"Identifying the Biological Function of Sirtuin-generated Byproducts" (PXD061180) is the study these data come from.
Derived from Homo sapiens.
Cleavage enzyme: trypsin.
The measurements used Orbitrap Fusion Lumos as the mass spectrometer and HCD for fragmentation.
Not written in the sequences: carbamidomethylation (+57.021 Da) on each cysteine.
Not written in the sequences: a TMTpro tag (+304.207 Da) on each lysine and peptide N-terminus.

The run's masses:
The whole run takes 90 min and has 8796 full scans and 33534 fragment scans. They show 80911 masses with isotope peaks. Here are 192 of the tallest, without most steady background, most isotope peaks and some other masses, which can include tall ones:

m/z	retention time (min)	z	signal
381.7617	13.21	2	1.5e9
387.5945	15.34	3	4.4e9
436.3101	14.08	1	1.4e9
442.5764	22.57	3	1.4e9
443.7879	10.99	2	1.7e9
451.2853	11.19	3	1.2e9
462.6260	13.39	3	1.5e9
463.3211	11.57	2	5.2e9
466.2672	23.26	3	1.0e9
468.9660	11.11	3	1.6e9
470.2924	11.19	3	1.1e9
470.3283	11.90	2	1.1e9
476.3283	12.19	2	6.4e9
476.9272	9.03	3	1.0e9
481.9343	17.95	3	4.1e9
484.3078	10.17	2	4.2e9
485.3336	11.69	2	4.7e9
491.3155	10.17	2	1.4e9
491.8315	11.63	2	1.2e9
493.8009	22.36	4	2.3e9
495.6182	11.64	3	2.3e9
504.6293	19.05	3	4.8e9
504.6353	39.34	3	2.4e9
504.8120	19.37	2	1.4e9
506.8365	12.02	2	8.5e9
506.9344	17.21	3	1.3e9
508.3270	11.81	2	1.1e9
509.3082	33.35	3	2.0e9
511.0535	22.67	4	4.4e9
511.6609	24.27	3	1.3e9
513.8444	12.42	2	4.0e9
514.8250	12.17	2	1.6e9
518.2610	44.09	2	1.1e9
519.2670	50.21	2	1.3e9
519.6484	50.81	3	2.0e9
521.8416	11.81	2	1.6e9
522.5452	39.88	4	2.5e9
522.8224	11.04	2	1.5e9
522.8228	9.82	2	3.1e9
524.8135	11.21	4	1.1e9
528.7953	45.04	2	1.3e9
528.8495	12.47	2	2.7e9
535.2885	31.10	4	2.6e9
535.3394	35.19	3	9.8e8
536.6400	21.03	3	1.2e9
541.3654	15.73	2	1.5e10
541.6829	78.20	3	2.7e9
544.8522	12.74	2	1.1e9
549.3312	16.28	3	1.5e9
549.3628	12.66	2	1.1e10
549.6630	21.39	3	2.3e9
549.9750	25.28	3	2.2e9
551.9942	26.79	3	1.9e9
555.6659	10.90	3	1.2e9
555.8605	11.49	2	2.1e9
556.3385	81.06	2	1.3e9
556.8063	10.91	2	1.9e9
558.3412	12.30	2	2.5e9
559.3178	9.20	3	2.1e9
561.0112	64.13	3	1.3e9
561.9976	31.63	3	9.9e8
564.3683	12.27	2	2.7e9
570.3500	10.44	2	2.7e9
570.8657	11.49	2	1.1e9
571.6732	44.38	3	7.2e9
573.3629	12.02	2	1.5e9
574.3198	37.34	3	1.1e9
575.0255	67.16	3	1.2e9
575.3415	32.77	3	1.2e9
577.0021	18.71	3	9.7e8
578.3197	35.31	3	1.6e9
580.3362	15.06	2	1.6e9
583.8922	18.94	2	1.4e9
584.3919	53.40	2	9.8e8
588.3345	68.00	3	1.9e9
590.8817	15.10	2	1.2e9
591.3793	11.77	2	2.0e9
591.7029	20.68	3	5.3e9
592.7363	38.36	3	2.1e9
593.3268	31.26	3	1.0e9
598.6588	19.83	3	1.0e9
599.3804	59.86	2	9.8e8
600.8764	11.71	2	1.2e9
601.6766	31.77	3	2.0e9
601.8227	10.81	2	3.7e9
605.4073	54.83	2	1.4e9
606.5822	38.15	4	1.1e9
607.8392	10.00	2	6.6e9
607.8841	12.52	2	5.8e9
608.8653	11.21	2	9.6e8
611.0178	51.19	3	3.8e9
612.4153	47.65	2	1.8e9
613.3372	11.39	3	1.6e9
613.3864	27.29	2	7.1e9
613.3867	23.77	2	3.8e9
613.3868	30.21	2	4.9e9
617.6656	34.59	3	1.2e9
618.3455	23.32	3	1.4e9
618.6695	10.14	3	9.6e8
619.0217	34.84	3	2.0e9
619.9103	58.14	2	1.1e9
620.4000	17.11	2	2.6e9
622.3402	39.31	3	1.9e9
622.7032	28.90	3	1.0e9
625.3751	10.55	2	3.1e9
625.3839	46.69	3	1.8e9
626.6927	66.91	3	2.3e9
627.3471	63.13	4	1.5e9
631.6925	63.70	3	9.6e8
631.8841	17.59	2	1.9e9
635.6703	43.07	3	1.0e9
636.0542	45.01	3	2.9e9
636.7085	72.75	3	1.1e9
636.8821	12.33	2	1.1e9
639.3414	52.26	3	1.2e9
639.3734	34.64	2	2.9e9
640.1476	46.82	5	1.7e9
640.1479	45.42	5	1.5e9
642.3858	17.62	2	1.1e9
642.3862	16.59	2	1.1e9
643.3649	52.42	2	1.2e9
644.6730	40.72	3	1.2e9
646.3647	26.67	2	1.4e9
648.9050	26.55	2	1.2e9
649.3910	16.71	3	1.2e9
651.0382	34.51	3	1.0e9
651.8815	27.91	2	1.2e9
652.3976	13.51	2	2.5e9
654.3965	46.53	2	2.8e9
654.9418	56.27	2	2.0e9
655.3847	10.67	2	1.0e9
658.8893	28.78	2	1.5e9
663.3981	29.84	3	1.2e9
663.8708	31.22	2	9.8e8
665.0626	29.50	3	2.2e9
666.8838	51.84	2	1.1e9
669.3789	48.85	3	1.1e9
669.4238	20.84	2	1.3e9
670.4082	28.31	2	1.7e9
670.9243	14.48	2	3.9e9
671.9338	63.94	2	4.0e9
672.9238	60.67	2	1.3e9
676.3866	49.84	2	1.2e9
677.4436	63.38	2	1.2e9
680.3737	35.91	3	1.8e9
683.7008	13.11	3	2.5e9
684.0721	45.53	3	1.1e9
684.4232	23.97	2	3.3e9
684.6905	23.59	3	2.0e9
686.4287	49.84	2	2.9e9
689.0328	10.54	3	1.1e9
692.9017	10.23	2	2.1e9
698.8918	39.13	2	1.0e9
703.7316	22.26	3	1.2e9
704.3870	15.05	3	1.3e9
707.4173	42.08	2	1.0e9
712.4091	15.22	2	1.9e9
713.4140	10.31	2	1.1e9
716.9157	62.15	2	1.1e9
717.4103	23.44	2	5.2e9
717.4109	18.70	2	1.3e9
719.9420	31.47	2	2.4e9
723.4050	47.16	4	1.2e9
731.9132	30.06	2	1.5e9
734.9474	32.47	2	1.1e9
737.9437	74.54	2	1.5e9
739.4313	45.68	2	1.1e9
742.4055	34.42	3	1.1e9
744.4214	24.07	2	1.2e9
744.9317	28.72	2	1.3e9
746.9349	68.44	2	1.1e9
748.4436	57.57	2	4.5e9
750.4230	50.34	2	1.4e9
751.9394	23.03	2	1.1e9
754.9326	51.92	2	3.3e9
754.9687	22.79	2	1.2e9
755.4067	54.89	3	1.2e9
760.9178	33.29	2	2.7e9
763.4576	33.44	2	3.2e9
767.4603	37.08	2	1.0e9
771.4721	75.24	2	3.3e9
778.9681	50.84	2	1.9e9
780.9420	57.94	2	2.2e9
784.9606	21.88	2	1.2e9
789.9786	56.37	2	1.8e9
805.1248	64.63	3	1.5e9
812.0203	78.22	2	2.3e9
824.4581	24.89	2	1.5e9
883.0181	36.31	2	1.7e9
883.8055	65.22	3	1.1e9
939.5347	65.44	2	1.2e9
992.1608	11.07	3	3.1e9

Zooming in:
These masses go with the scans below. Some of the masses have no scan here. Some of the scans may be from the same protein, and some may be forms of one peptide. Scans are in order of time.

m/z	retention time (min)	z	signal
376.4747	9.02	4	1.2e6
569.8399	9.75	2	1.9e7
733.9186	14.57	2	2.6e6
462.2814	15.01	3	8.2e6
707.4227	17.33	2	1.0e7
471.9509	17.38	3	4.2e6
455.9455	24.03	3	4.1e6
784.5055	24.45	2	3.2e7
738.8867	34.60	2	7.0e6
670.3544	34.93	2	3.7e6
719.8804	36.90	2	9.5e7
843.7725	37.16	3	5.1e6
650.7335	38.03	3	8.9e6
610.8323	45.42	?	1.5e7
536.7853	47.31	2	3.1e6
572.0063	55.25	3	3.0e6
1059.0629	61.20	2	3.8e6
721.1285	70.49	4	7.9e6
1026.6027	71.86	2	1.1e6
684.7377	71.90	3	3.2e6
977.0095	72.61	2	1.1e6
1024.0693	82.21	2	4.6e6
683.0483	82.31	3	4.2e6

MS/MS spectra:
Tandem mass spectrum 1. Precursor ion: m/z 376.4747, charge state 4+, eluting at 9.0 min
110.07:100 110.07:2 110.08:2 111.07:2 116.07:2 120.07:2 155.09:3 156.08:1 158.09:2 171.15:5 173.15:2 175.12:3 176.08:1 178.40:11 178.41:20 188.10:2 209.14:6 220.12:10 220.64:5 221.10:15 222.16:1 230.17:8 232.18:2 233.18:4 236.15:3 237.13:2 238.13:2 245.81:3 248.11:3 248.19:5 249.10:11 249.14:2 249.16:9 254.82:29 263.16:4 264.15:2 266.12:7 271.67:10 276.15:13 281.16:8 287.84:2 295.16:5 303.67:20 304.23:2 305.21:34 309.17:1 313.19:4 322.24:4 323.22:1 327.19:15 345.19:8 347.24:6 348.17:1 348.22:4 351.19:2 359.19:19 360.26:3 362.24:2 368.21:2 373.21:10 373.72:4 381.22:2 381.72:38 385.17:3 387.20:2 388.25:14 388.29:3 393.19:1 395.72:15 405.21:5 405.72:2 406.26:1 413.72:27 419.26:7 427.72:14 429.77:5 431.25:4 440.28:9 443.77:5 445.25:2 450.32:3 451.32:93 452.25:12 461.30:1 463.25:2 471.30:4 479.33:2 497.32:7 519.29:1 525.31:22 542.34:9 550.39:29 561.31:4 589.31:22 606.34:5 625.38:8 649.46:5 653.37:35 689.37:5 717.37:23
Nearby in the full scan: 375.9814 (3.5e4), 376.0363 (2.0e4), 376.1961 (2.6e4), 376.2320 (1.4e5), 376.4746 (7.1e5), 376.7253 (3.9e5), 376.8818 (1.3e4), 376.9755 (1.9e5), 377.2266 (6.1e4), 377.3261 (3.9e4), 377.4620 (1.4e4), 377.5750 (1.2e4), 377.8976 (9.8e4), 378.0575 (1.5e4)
Suggested sequence: M[Oxidation]HQHVVK (99%)
Peak annotations:
110.07: imm(H)
295.16: b2 2+
305.21: intact tag
359.19: b3 2+
427.72: b4 2+
451.32: y1
452.25: b1
525.31: b2-CH4SO
550.39: y2
561.31: a2
589.31: b2
649.46: y3
653.37: b3-CH4SO
689.37: a3
717.37: b3

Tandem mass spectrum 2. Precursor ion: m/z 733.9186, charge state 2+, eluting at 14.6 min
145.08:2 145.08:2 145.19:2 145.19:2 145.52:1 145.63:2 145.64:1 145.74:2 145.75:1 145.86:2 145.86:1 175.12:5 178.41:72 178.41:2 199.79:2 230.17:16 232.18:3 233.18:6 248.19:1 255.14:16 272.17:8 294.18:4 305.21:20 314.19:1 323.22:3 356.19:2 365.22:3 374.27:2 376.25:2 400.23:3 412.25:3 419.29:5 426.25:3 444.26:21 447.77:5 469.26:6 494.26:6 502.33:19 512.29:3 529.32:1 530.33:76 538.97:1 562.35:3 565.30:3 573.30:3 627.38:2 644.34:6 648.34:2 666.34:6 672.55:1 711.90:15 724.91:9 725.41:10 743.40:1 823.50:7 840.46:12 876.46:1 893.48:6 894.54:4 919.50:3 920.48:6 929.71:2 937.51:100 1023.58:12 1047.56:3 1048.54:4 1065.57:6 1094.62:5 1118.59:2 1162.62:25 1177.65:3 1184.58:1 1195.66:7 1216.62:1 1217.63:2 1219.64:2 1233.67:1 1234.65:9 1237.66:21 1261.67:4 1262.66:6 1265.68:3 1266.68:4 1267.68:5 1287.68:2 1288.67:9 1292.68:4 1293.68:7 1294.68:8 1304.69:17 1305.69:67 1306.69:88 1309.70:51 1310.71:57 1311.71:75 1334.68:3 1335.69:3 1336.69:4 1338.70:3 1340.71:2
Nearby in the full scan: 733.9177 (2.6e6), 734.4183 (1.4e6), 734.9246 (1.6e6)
Suggested sequence: PQPPVAEATPR (99%)
Peak annotations:
175.12: y1
255.14: y2-NH3
272.17: y2
294.18: int PPV
305.21: intact tag
356.19: y3-NH3
365.22: int PPVA
374.27: a1
426.25: y4-H2O
444.26: y4
469.26: y9 2+
494.26: int PPVAE
502.33: a2
530.33: b2
565.30: int PPVAEA
573.30: y5
627.38: b3
644.34: y6
724.91: prec-H2O 2+
725.41: prec-NH3 2+
743.40: y7
823.50: b5
840.46: y8
894.54: b6
919.50: y9-H2O
920.48: y9-NH3
937.51: y9
1023.58: b7
1047.56: y10-H2O
1048.54: y10-NH3
1065.57: y10
1094.62: b8
1177.65: b9-H2O
1195.66: b9

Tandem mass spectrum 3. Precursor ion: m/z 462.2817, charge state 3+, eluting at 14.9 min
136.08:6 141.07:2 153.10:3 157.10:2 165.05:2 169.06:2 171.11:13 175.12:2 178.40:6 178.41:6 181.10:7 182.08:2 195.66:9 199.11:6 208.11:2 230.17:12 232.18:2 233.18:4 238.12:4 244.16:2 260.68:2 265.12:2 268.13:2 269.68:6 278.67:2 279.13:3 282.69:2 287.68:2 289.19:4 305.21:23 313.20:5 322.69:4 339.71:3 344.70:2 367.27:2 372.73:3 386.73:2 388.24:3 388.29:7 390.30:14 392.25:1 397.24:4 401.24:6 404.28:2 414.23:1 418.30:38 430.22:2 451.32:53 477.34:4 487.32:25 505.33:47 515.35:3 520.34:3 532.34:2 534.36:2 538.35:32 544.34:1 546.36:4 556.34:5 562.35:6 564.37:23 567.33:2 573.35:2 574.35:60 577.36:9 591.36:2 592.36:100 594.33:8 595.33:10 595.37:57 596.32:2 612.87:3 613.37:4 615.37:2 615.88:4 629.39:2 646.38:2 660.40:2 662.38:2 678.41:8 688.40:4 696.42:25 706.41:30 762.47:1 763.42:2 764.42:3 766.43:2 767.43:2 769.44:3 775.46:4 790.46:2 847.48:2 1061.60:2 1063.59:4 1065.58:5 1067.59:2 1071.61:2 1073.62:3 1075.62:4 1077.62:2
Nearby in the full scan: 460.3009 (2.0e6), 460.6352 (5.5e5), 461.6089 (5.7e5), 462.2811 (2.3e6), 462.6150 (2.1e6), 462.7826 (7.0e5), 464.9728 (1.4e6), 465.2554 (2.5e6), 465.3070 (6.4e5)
Suggested sequence: ISSPTGSK (99%)
Peak annotations:
171.11: int PT-CO
181.10: int PT-H2O
199.11: int PT
260.68: y2-H2O 2+
269.68: y2 2+
289.19: y3-H2O 2+
305.21: intact tag
339.71: y4-H2O 2+
388.24: y5-H2O 2+
390.30: a1
397.24: y5 2+
418.30: b1
451.32: y1
477.34: a2
487.32: b2-H2O
505.33: b2
520.34: y2-H2O
538.35: y2
564.37: a3
574.35: b3-H2O
577.36: y3-H2O
592.36: b3
595.37: y3
678.41: y4-H2O
696.42: y4
762.47: a5
775.46: y5-H2O
790.46: b5
847.48: b6

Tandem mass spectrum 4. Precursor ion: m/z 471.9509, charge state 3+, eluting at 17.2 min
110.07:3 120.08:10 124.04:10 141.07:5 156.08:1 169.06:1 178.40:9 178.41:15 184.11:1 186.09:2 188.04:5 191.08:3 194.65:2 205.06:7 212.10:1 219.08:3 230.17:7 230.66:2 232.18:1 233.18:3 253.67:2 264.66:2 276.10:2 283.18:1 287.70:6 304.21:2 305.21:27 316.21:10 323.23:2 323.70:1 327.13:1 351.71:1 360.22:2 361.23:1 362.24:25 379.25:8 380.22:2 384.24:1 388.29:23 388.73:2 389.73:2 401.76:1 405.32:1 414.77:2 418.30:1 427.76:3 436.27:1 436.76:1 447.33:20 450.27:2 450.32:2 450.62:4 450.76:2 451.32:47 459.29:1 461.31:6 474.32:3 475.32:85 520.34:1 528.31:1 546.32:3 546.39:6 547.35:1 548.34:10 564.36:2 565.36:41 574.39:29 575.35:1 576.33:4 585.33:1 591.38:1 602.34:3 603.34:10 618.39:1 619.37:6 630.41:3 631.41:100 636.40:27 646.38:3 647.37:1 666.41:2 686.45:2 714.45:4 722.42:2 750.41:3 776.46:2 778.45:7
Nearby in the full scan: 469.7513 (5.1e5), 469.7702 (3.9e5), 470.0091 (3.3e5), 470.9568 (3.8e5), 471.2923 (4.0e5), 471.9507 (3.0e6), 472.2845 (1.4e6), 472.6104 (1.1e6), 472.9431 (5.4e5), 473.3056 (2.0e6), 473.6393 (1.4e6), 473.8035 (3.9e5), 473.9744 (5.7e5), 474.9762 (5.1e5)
Suggested sequence: GVLGM[Oxidation]ANK (99%)
Peak annotations:
186.09: int AN
191.08: int M[Oxidation]A-CO
205.06: int GM[Oxidation]
219.08: int M[Oxidation]A
276.10: int GM[Oxidation]A
283.18: y2 2+
305.21: intact tag
362.24: b1
450.62: prec-CH4SO 3+
451.32: y1
461.31: b2
546.39: a3
547.35: y2-H2O
548.34: y2-NH3
565.36: y2
574.39: b3
618.39: y3-H2O
619.37: y3-NH3
631.41: b4
636.40: y3
714.45: b5-CH4SO
776.46: y5-CH4SO
778.45: b5

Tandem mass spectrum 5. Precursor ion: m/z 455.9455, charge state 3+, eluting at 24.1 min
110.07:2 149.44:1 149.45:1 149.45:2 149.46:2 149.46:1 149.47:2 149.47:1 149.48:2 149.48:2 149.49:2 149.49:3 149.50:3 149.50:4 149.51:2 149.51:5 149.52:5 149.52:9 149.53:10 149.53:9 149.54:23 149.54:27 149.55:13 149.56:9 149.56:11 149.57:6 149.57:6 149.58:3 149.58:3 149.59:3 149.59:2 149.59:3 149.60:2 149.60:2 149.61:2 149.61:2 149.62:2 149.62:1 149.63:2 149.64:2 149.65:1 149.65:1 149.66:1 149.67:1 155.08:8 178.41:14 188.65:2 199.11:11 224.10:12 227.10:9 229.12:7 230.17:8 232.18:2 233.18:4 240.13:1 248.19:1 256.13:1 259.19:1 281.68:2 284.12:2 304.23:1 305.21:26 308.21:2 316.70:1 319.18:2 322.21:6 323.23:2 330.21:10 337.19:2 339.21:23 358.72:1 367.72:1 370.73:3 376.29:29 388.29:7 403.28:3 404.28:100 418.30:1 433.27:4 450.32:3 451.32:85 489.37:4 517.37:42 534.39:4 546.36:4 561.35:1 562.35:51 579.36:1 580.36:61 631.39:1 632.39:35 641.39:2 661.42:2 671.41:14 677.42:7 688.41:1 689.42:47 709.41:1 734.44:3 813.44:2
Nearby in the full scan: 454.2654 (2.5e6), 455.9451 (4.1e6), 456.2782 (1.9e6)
Suggested sequence: VLDGPEK (99%)
Peak annotations:
155.08: int GP
199.11: int PE-CO
227.10: int PE
229.12: int LD
281.68: y2-H2O 2+
284.12: int GPE
305.21: intact tag
330.21: y3-H2O 2+
339.21: y3 2+
358.72: y4-H2O 2+
367.72: y4 2+
376.29: a1
404.28: b1
451.32: y1
489.37: a2
517.37: b2
562.35: y2-H2O
580.36: y2
632.39: b3
661.42: a4
671.41: b4-H2O
677.42: y3
689.42: b4
734.44: y4

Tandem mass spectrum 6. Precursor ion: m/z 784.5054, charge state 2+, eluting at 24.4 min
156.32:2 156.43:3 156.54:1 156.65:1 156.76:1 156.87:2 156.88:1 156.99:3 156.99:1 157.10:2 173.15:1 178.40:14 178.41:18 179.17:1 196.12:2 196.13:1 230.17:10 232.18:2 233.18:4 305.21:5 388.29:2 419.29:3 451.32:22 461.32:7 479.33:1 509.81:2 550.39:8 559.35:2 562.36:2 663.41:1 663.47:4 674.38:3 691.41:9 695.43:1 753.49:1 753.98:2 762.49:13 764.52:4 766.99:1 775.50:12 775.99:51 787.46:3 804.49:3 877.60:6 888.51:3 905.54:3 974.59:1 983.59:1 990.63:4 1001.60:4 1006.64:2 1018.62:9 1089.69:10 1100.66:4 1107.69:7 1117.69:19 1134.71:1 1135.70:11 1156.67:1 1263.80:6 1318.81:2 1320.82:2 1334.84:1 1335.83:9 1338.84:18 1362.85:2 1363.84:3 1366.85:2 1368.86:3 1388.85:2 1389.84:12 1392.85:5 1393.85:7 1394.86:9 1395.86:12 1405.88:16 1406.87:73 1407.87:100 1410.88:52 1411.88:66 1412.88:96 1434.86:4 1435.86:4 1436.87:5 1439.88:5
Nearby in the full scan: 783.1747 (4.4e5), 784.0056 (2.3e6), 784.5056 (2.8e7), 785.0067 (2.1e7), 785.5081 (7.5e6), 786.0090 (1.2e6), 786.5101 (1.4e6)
Suggested sequence: RTEITIVK (99%)
Peak annotations:
305.21: intact tag
451.32: y1
461.32: b1
509.81: b6 2+
550.39: y2
559.35: b7 2+
562.36: b2
663.41: a3
663.47: y3
674.38: b3-NH3
691.41: b3
764.52: y4
775.50: prec-H2O 2+
775.99: prec-NH3 2+
787.46: b4-NH3
804.49: b4
877.60: y5
888.51: b5-NH3
905.54: b5
990.63: a6
1001.60: b6-NH3
1006.64: y6
1018.62: b6
1089.69: a7
1100.66: b7-NH3
1107.69: y7
1117.69: b7

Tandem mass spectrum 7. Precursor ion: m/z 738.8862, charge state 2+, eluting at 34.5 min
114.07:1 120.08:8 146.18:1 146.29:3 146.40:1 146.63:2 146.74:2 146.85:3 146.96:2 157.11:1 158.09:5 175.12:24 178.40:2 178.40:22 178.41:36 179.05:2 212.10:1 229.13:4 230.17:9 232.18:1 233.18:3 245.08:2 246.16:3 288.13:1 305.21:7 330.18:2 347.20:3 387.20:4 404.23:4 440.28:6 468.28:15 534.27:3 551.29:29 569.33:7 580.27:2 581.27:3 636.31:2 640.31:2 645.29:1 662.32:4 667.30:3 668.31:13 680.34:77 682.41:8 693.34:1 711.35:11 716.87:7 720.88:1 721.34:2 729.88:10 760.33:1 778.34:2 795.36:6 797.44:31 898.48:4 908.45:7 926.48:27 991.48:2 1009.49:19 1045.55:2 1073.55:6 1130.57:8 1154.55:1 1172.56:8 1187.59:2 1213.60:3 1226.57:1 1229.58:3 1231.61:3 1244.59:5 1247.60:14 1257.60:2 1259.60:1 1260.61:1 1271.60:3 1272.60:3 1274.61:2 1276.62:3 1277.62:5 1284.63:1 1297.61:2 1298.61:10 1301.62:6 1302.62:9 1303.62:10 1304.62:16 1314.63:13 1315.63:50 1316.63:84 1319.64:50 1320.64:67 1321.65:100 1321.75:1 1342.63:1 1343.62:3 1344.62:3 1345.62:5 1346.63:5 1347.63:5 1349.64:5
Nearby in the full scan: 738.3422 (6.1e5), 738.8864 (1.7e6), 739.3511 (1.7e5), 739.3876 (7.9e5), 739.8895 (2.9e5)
Suggested sequence: YTLDEFGTAR (99%)
Peak annotations:
120.08: imm(F)
157.11: y1-H2O
158.09: y1-NH3
175.12: y1
229.13: y2-NH3
246.16: y2
305.21: intact tag
330.18: y3-NH3
347.20: y3
387.20: y4-NH3
404.23: y4
440.28: a1
468.28: b1
534.27: y5-NH3
551.29: y5
569.33: b2
662.32: y6-H2O
680.34: y6
682.41: b3
729.88: prec-H2O 2+
778.34: y7-NH3
795.36: y7
797.44: b4
898.48: a5
908.45: y8
926.48: b5
991.48: y9-H2O
1009.49: y9
1045.55: a6
1073.55: b6
1130.57: b7
1213.60: b8-H2O
1231.61: b8

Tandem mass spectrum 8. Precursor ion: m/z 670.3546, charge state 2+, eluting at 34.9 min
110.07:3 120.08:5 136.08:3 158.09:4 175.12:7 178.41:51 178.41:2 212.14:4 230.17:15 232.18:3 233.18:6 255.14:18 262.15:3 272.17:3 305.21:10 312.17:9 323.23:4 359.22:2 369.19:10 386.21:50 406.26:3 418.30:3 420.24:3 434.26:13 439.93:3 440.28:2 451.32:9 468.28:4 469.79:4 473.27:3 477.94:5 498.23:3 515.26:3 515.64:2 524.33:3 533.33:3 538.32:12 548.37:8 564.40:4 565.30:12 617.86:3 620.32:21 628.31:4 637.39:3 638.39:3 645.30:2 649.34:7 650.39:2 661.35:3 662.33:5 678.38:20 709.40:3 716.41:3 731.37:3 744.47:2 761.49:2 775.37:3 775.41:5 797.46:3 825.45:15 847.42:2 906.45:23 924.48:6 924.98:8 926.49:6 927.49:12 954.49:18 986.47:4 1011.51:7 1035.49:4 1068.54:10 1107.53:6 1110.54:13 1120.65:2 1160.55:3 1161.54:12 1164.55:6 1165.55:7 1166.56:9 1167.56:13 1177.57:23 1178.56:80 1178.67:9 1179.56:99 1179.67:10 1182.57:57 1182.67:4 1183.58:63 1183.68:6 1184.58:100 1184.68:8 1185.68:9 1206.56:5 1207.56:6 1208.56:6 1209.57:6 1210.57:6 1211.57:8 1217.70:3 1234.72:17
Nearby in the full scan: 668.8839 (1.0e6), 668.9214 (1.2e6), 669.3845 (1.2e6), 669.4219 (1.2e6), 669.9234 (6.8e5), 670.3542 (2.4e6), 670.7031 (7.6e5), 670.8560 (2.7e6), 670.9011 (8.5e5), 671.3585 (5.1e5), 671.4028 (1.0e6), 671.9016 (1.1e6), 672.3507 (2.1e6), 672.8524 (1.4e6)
Suggested sequence: EMLFEGGPR (99%)
Peak annotations:
120.08: imm(F)
158.09: y1-NH3
175.12: y1
255.14: y2-NH3
272.17: y2
305.21: intact tag
312.17: y3-NH3
369.19: y4-NH3
386.21: y4
406.26: a1
434.26: b1
498.23: y5-NH3
515.26: y5
565.30: b2
645.30: y6-NH3
650.39: a3
661.35: prec-H2O 2+
662.33: y6
678.38: b3
775.41: y7
797.46: a4
825.45: b4
906.45: y8
954.49: b5
1011.51: b6
1068.54: b7

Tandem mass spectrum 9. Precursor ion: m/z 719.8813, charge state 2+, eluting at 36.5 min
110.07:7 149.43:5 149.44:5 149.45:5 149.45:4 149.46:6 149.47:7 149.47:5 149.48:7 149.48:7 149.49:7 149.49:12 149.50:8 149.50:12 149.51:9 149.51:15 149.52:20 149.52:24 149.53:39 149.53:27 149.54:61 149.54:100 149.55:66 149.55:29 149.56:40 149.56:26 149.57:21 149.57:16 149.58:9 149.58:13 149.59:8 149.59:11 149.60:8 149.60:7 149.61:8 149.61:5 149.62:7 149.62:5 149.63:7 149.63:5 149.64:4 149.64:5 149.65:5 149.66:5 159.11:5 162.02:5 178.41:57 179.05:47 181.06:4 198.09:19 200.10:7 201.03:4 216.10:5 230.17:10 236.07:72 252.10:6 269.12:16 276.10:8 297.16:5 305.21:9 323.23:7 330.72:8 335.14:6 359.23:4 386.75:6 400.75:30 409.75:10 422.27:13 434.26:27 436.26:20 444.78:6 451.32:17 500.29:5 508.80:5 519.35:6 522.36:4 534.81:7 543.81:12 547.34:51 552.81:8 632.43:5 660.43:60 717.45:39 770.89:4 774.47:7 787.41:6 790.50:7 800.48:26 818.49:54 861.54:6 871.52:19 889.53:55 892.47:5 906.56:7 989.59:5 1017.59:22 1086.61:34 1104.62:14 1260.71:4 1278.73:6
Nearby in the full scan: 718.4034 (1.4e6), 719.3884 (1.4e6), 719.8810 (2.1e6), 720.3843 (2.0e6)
Suggested sequence: EILGTAQSVGC (99%)
Peak annotations:
179.05: y1
236.07: y2
305.21: intact tag
335.14: y3
434.26: b1
519.35: a2
547.34: b2
632.43: a3
660.43: b3
717.45: b4
790.50: a5
800.48: b5-H2O
818.49: b5
861.54: a6
871.52: b6-H2O
889.53: b6
989.59: a7
1017.59: b7
1086.61: b8-H2O
1104.62: b8
1260.71: b10

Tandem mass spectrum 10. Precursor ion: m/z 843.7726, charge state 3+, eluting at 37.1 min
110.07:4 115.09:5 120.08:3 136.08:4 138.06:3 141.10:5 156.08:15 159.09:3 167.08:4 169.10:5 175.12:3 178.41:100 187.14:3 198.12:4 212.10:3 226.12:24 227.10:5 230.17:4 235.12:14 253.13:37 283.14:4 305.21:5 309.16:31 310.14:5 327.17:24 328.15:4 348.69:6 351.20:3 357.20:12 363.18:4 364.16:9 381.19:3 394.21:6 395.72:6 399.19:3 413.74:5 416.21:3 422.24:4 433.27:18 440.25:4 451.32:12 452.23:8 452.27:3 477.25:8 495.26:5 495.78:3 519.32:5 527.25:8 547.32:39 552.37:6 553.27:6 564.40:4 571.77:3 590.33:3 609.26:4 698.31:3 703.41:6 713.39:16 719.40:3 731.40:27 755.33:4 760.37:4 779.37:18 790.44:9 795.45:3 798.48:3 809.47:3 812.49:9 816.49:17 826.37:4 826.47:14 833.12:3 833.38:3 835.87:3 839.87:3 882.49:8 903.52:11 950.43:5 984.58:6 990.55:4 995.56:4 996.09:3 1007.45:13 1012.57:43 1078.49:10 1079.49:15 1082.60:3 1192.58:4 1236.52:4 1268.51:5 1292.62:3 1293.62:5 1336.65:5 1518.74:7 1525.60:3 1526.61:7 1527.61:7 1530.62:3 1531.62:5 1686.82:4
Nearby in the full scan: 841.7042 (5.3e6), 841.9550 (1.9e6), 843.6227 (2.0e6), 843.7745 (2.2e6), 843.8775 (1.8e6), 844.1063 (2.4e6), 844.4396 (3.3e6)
Suggested sequence: QNPSLPAPQTLAGGNPETAQPH (99%)
Peak annotations:
110.07: imm(H)
156.08: y1
235.12: y2-H2O
253.13: y2
305.21: intact tag
309.16: int PQT-H2O
310.14: int PET-H2O
327.17: int PQT
328.15: int PET
363.18: y3-H2O
364.16: y3-NH3
381.19: y3
394.21: int PAPQ
399.19: int PETA
433.27: b1
440.25: int PQTL
452.23: y4
495.26: int PAPQT
519.32: a2
527.25: int PETAQ
547.32: b2
553.27: y5
703.41: a4
713.39: b4-H2O
731.40: b4
779.37: y7
826.47: b5-H2O
950.43: y9
984.58: a7
1007.45: y10
1012.57: b7
1078.49: y11
1292.62: y13

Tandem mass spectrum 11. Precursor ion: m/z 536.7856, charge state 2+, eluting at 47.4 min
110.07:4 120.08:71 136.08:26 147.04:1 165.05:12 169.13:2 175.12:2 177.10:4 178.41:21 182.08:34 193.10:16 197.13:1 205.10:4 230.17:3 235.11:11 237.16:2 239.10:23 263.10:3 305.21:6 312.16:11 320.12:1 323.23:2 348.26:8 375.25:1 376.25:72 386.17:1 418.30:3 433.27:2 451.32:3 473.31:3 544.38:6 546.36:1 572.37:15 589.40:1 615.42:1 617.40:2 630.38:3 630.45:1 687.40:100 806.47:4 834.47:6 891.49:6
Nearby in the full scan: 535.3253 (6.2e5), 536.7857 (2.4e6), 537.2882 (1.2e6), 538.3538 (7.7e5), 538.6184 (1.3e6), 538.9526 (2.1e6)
Suggested sequence: APVDFGY (99%)
Peak annotations:
120.08: imm(F)
136.08: imm(Y)
169.13: int PV-CO
177.10: int FG-CO
182.08: y1
197.13: int PV
205.10: int FG
235.11: int DF-CO
239.10: y2
263.10: int DF
305.21: intact tag
312.16: int PVD
320.12: int DFG
348.26: a1
376.25: b1
386.17: y3
473.31: b2
544.38: a3
572.37: b3
687.40: b4
806.47: a5
834.47: b5
891.49: b6

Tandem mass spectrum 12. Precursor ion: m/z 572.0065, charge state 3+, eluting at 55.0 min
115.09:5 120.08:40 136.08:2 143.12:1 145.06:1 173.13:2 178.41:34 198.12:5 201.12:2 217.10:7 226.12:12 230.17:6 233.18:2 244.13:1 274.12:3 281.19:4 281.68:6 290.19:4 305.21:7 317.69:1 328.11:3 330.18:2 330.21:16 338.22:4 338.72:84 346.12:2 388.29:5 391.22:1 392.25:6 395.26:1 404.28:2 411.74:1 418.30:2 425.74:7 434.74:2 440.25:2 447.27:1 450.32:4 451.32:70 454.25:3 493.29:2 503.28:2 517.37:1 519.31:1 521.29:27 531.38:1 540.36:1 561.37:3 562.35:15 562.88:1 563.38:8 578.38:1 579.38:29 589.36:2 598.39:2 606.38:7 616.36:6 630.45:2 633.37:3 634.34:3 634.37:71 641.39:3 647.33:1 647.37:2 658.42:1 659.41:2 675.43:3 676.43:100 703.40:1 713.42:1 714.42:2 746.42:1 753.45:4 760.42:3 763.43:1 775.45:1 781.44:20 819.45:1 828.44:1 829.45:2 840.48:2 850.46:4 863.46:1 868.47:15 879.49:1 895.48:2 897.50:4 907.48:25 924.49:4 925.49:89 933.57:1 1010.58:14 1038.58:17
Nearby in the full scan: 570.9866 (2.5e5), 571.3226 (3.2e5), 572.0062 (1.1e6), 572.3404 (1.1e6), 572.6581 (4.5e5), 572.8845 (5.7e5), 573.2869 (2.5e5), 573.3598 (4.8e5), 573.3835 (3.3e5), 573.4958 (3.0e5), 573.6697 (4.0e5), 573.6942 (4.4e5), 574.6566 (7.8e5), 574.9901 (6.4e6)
Suggested sequence: SELFSGLPQK (99%)
Peak annotations:
120.08: imm(F)
145.06: int SG
198.12: int PQ-CO
226.12: int PQ
281.68: y2-NH3 2+
290.19: y2 2+
305.21: intact tag
330.21: y3-NH3 2+
338.72: y3 2+
392.25: b1
395.26: y4 2+
451.32: y1
493.29: a2
503.28: b2-H2O
521.29: b2
561.37: y2-H2O
562.35: y2-NH3
579.38: y2
606.38: a3
616.36: b3-H2O
634.37: b3
658.42: y3-H2O
659.41: y3-NH3
676.43: y3
753.45: a4
763.43: b4-H2O
781.44: b4
840.48: a5
850.46: b5-H2O
868.47: b5
897.50: a6
907.48: b6-H2O
925.49: b6
933.57: y6
1010.58: a7
1038.58: b7

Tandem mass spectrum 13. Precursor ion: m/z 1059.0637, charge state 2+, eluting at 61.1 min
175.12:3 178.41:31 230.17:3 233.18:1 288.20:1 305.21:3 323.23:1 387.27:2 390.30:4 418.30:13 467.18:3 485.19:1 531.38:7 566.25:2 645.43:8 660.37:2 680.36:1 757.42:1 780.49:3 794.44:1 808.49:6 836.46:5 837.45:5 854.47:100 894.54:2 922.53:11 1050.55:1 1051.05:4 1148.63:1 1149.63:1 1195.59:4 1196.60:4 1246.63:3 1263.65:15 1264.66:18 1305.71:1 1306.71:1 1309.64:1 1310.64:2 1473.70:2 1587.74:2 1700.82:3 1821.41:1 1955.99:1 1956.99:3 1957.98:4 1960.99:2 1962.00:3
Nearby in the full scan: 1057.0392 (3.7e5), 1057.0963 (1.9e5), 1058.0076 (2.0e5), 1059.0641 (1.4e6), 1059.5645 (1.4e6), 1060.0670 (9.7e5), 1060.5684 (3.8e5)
Suggested sequence: LLNYNPEDPPGSEVLR (99%)
Peak annotations:
175.12: y1
288.20: y2
305.21: intact tag
387.27: y3
390.30: a1
418.30: b1
531.38: b2
645.43: b3
660.37: y6
757.42: y7
780.49: a4
808.49: b4
836.46: y8-H2O
837.45: y8-NH3
854.47: y8
894.54: a5
922.53: b5
1050.55: prec-NH3 2+
1148.63: b7
1149.63: b7 M+1
1195.59: y11
1196.60: y11 M+1
1246.63: b8-NH3
1263.65: b8
1264.66: b8 M+1
1309.64: y12
1310.64: y12 M+1

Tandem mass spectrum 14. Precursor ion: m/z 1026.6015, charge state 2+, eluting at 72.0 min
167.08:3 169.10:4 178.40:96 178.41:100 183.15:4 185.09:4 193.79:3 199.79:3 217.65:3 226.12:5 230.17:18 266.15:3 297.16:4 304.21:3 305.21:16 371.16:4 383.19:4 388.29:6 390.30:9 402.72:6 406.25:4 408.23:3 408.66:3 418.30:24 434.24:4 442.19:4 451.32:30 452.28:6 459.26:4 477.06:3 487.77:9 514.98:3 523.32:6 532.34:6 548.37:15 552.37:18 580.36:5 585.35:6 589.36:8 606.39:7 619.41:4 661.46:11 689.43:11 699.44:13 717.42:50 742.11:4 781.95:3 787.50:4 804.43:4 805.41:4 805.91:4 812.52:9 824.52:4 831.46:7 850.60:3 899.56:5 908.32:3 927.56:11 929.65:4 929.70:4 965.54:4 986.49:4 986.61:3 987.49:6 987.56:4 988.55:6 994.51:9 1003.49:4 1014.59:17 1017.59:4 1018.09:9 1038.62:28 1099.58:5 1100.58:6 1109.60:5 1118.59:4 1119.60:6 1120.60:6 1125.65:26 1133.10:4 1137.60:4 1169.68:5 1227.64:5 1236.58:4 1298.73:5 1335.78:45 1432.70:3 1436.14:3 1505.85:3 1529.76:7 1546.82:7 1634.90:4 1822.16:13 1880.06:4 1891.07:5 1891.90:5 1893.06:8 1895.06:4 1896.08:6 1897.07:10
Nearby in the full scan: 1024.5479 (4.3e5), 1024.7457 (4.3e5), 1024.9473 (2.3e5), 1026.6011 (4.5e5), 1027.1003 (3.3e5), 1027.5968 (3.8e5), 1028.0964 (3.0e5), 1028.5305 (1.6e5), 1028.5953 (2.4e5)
Suggested sequence: INGQPISPELFTK (99%)
Peak annotations:
305.21: intact tag
390.30: a1
418.30: b1
451.32: y1
532.34: b2
552.37: y2
589.36: b3
689.43: a4
699.44: y3
717.42: b4
812.52: y4
899.56: a6
927.56: b6
1014.59: b7
1018.09: prec-NH3 2+
1038.62: y6
1125.65: y7
1335.78: y9
1634.90: y12

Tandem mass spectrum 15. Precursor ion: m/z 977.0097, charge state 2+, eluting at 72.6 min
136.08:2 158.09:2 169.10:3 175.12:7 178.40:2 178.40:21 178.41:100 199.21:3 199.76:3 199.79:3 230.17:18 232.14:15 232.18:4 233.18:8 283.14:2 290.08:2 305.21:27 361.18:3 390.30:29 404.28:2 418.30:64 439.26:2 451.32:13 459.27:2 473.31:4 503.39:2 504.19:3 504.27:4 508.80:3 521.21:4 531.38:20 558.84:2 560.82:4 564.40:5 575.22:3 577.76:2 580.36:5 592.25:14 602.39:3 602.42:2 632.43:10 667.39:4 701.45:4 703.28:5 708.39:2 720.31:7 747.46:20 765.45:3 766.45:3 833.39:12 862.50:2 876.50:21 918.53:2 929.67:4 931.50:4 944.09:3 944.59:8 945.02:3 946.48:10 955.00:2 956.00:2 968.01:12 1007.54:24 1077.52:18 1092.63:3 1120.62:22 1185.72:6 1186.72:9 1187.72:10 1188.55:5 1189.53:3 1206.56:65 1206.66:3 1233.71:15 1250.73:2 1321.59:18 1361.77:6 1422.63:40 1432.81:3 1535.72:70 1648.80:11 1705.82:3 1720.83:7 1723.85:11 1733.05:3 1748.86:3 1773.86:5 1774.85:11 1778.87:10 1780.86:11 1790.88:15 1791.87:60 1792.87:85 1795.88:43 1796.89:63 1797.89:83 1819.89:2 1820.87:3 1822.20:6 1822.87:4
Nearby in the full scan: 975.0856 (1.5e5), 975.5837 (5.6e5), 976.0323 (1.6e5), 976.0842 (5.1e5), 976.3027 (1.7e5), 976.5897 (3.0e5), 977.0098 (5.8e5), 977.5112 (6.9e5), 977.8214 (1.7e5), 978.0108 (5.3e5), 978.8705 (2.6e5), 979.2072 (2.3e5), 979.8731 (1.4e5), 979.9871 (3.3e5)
Suggested sequence: ILTDEMLLQACEGR (99%)
Peak annotations:
158.09: y1-NH3
175.12: y1
232.14: y2
290.08: int CE
305.21: intact tag
361.18: y3
390.30: a1
418.30: b1
503.39: a2
504.19: y4-NH3
521.21: y4
531.38: b2
575.22: y5-NH3
592.25: y5
632.43: b3
703.28: y6-NH3
720.31: y6
747.46: b4
833.39: y7
876.50: b5
946.48: y8
968.01: prec-H2O 2+
1007.54: b6
1077.52: y9
1092.63: a7
1120.62: b7
1188.55: y10-H2O
1189.53: y10-NH3
1206.56: y10
1233.71: b8
1321.59: y11
1361.77: b9
1422.63: y12
1432.81: b10
1535.72: y13

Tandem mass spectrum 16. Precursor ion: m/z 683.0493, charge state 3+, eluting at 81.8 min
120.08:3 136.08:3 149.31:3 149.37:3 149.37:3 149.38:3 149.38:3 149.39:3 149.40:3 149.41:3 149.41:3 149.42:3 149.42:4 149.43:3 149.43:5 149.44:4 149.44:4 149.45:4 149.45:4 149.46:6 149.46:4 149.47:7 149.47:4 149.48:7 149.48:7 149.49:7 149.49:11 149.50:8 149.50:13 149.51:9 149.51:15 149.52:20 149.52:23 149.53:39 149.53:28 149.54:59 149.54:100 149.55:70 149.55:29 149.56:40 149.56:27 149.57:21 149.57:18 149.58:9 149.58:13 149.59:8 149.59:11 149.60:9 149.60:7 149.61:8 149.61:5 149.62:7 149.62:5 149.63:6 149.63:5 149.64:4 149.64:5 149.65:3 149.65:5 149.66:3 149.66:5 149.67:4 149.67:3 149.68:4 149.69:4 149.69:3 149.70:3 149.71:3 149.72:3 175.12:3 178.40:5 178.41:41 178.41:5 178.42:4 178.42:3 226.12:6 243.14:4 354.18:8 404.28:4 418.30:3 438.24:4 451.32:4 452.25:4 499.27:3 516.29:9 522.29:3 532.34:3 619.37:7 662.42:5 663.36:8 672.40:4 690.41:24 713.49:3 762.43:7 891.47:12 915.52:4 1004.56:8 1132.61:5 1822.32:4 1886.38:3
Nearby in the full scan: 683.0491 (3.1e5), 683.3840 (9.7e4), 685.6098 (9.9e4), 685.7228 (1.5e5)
Suggested sequence: INSAPQQIEVFPPFR (90%)
Peak annotations:
120.08: imm(F)
175.12: y1
418.30: b1
499.27: y4-NH3
516.29: y4
532.34: b2
619.37: b3
662.42: a4
663.36: y5
672.40: b4-H2O
690.41: b4
762.43: y6
891.47: y7
915.52: b6
1004.56: y8
1132.61: y9

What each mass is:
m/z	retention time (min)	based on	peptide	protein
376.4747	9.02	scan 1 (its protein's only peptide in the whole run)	M[Oxidation]HQHVVK	PIP4P1 (rests on one peptide)
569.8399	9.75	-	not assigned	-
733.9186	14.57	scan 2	PQPPVAEATPR	SEPTIN9
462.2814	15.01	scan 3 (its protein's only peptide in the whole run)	ISSPTGSK	PHB2 (rests on one peptide)
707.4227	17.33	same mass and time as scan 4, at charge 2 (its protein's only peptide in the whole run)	GVLGM[Oxidation]ANK	PPIL6 (rests on one peptide)
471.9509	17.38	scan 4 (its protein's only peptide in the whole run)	GVLGM[Oxidation]ANK	PPIL6 (rests on one peptide)
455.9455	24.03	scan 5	VLDGPEK	NUP210
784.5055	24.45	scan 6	RTEITIVK	SEPTIN9
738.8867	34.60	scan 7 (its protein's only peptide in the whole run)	YTLDEFGTAR	COG6 (rests on one peptide)
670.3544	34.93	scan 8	EMLFEGGPR	NUP210
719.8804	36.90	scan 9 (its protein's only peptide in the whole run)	EILGTAQSVGC	RPL12 (rests on one peptide)
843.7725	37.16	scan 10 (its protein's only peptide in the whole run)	QNPSLPAPQTLAGGNPETAQPH	ARHGAP17 (rests on one peptide)
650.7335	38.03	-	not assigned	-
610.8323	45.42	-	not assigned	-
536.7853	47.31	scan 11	APVDFGY	SEPTIN9
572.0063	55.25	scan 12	SELFSGLPQK	RARS2
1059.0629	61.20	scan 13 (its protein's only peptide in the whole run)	LLNYNPEDPPGSEVLR	PON3 (rests on one peptide)
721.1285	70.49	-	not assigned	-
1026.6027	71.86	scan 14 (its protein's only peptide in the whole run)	INGQPISPELFTK	FPGS (rests on one peptide)
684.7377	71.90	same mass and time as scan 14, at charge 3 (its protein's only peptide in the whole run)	INGQPISPELFTK	FPGS (rests on one peptide)
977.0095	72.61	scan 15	ILTDEMLLQACEGR	GPATCH4
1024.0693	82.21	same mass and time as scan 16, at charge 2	INSAPQQIEVFPPFR	NUP210
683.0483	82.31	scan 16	INSAPQQIEVFPPFR	NUP210

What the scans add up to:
- Scans 2, 6 and 11: 3 peptides of Septin-9 (SEPTIN9, Q9UHD8). These scans cover residues 149-156, 227-237 and 272-278 of its 586 residues.
- Scans 5, 8 and 16: 3 peptides of Nuclear pore membrane glycoprotein 210 (NUP210, Q8TEM1). These scans cover residues 661-669, 1068-1082 and 1322-1328 of its 1887 residues.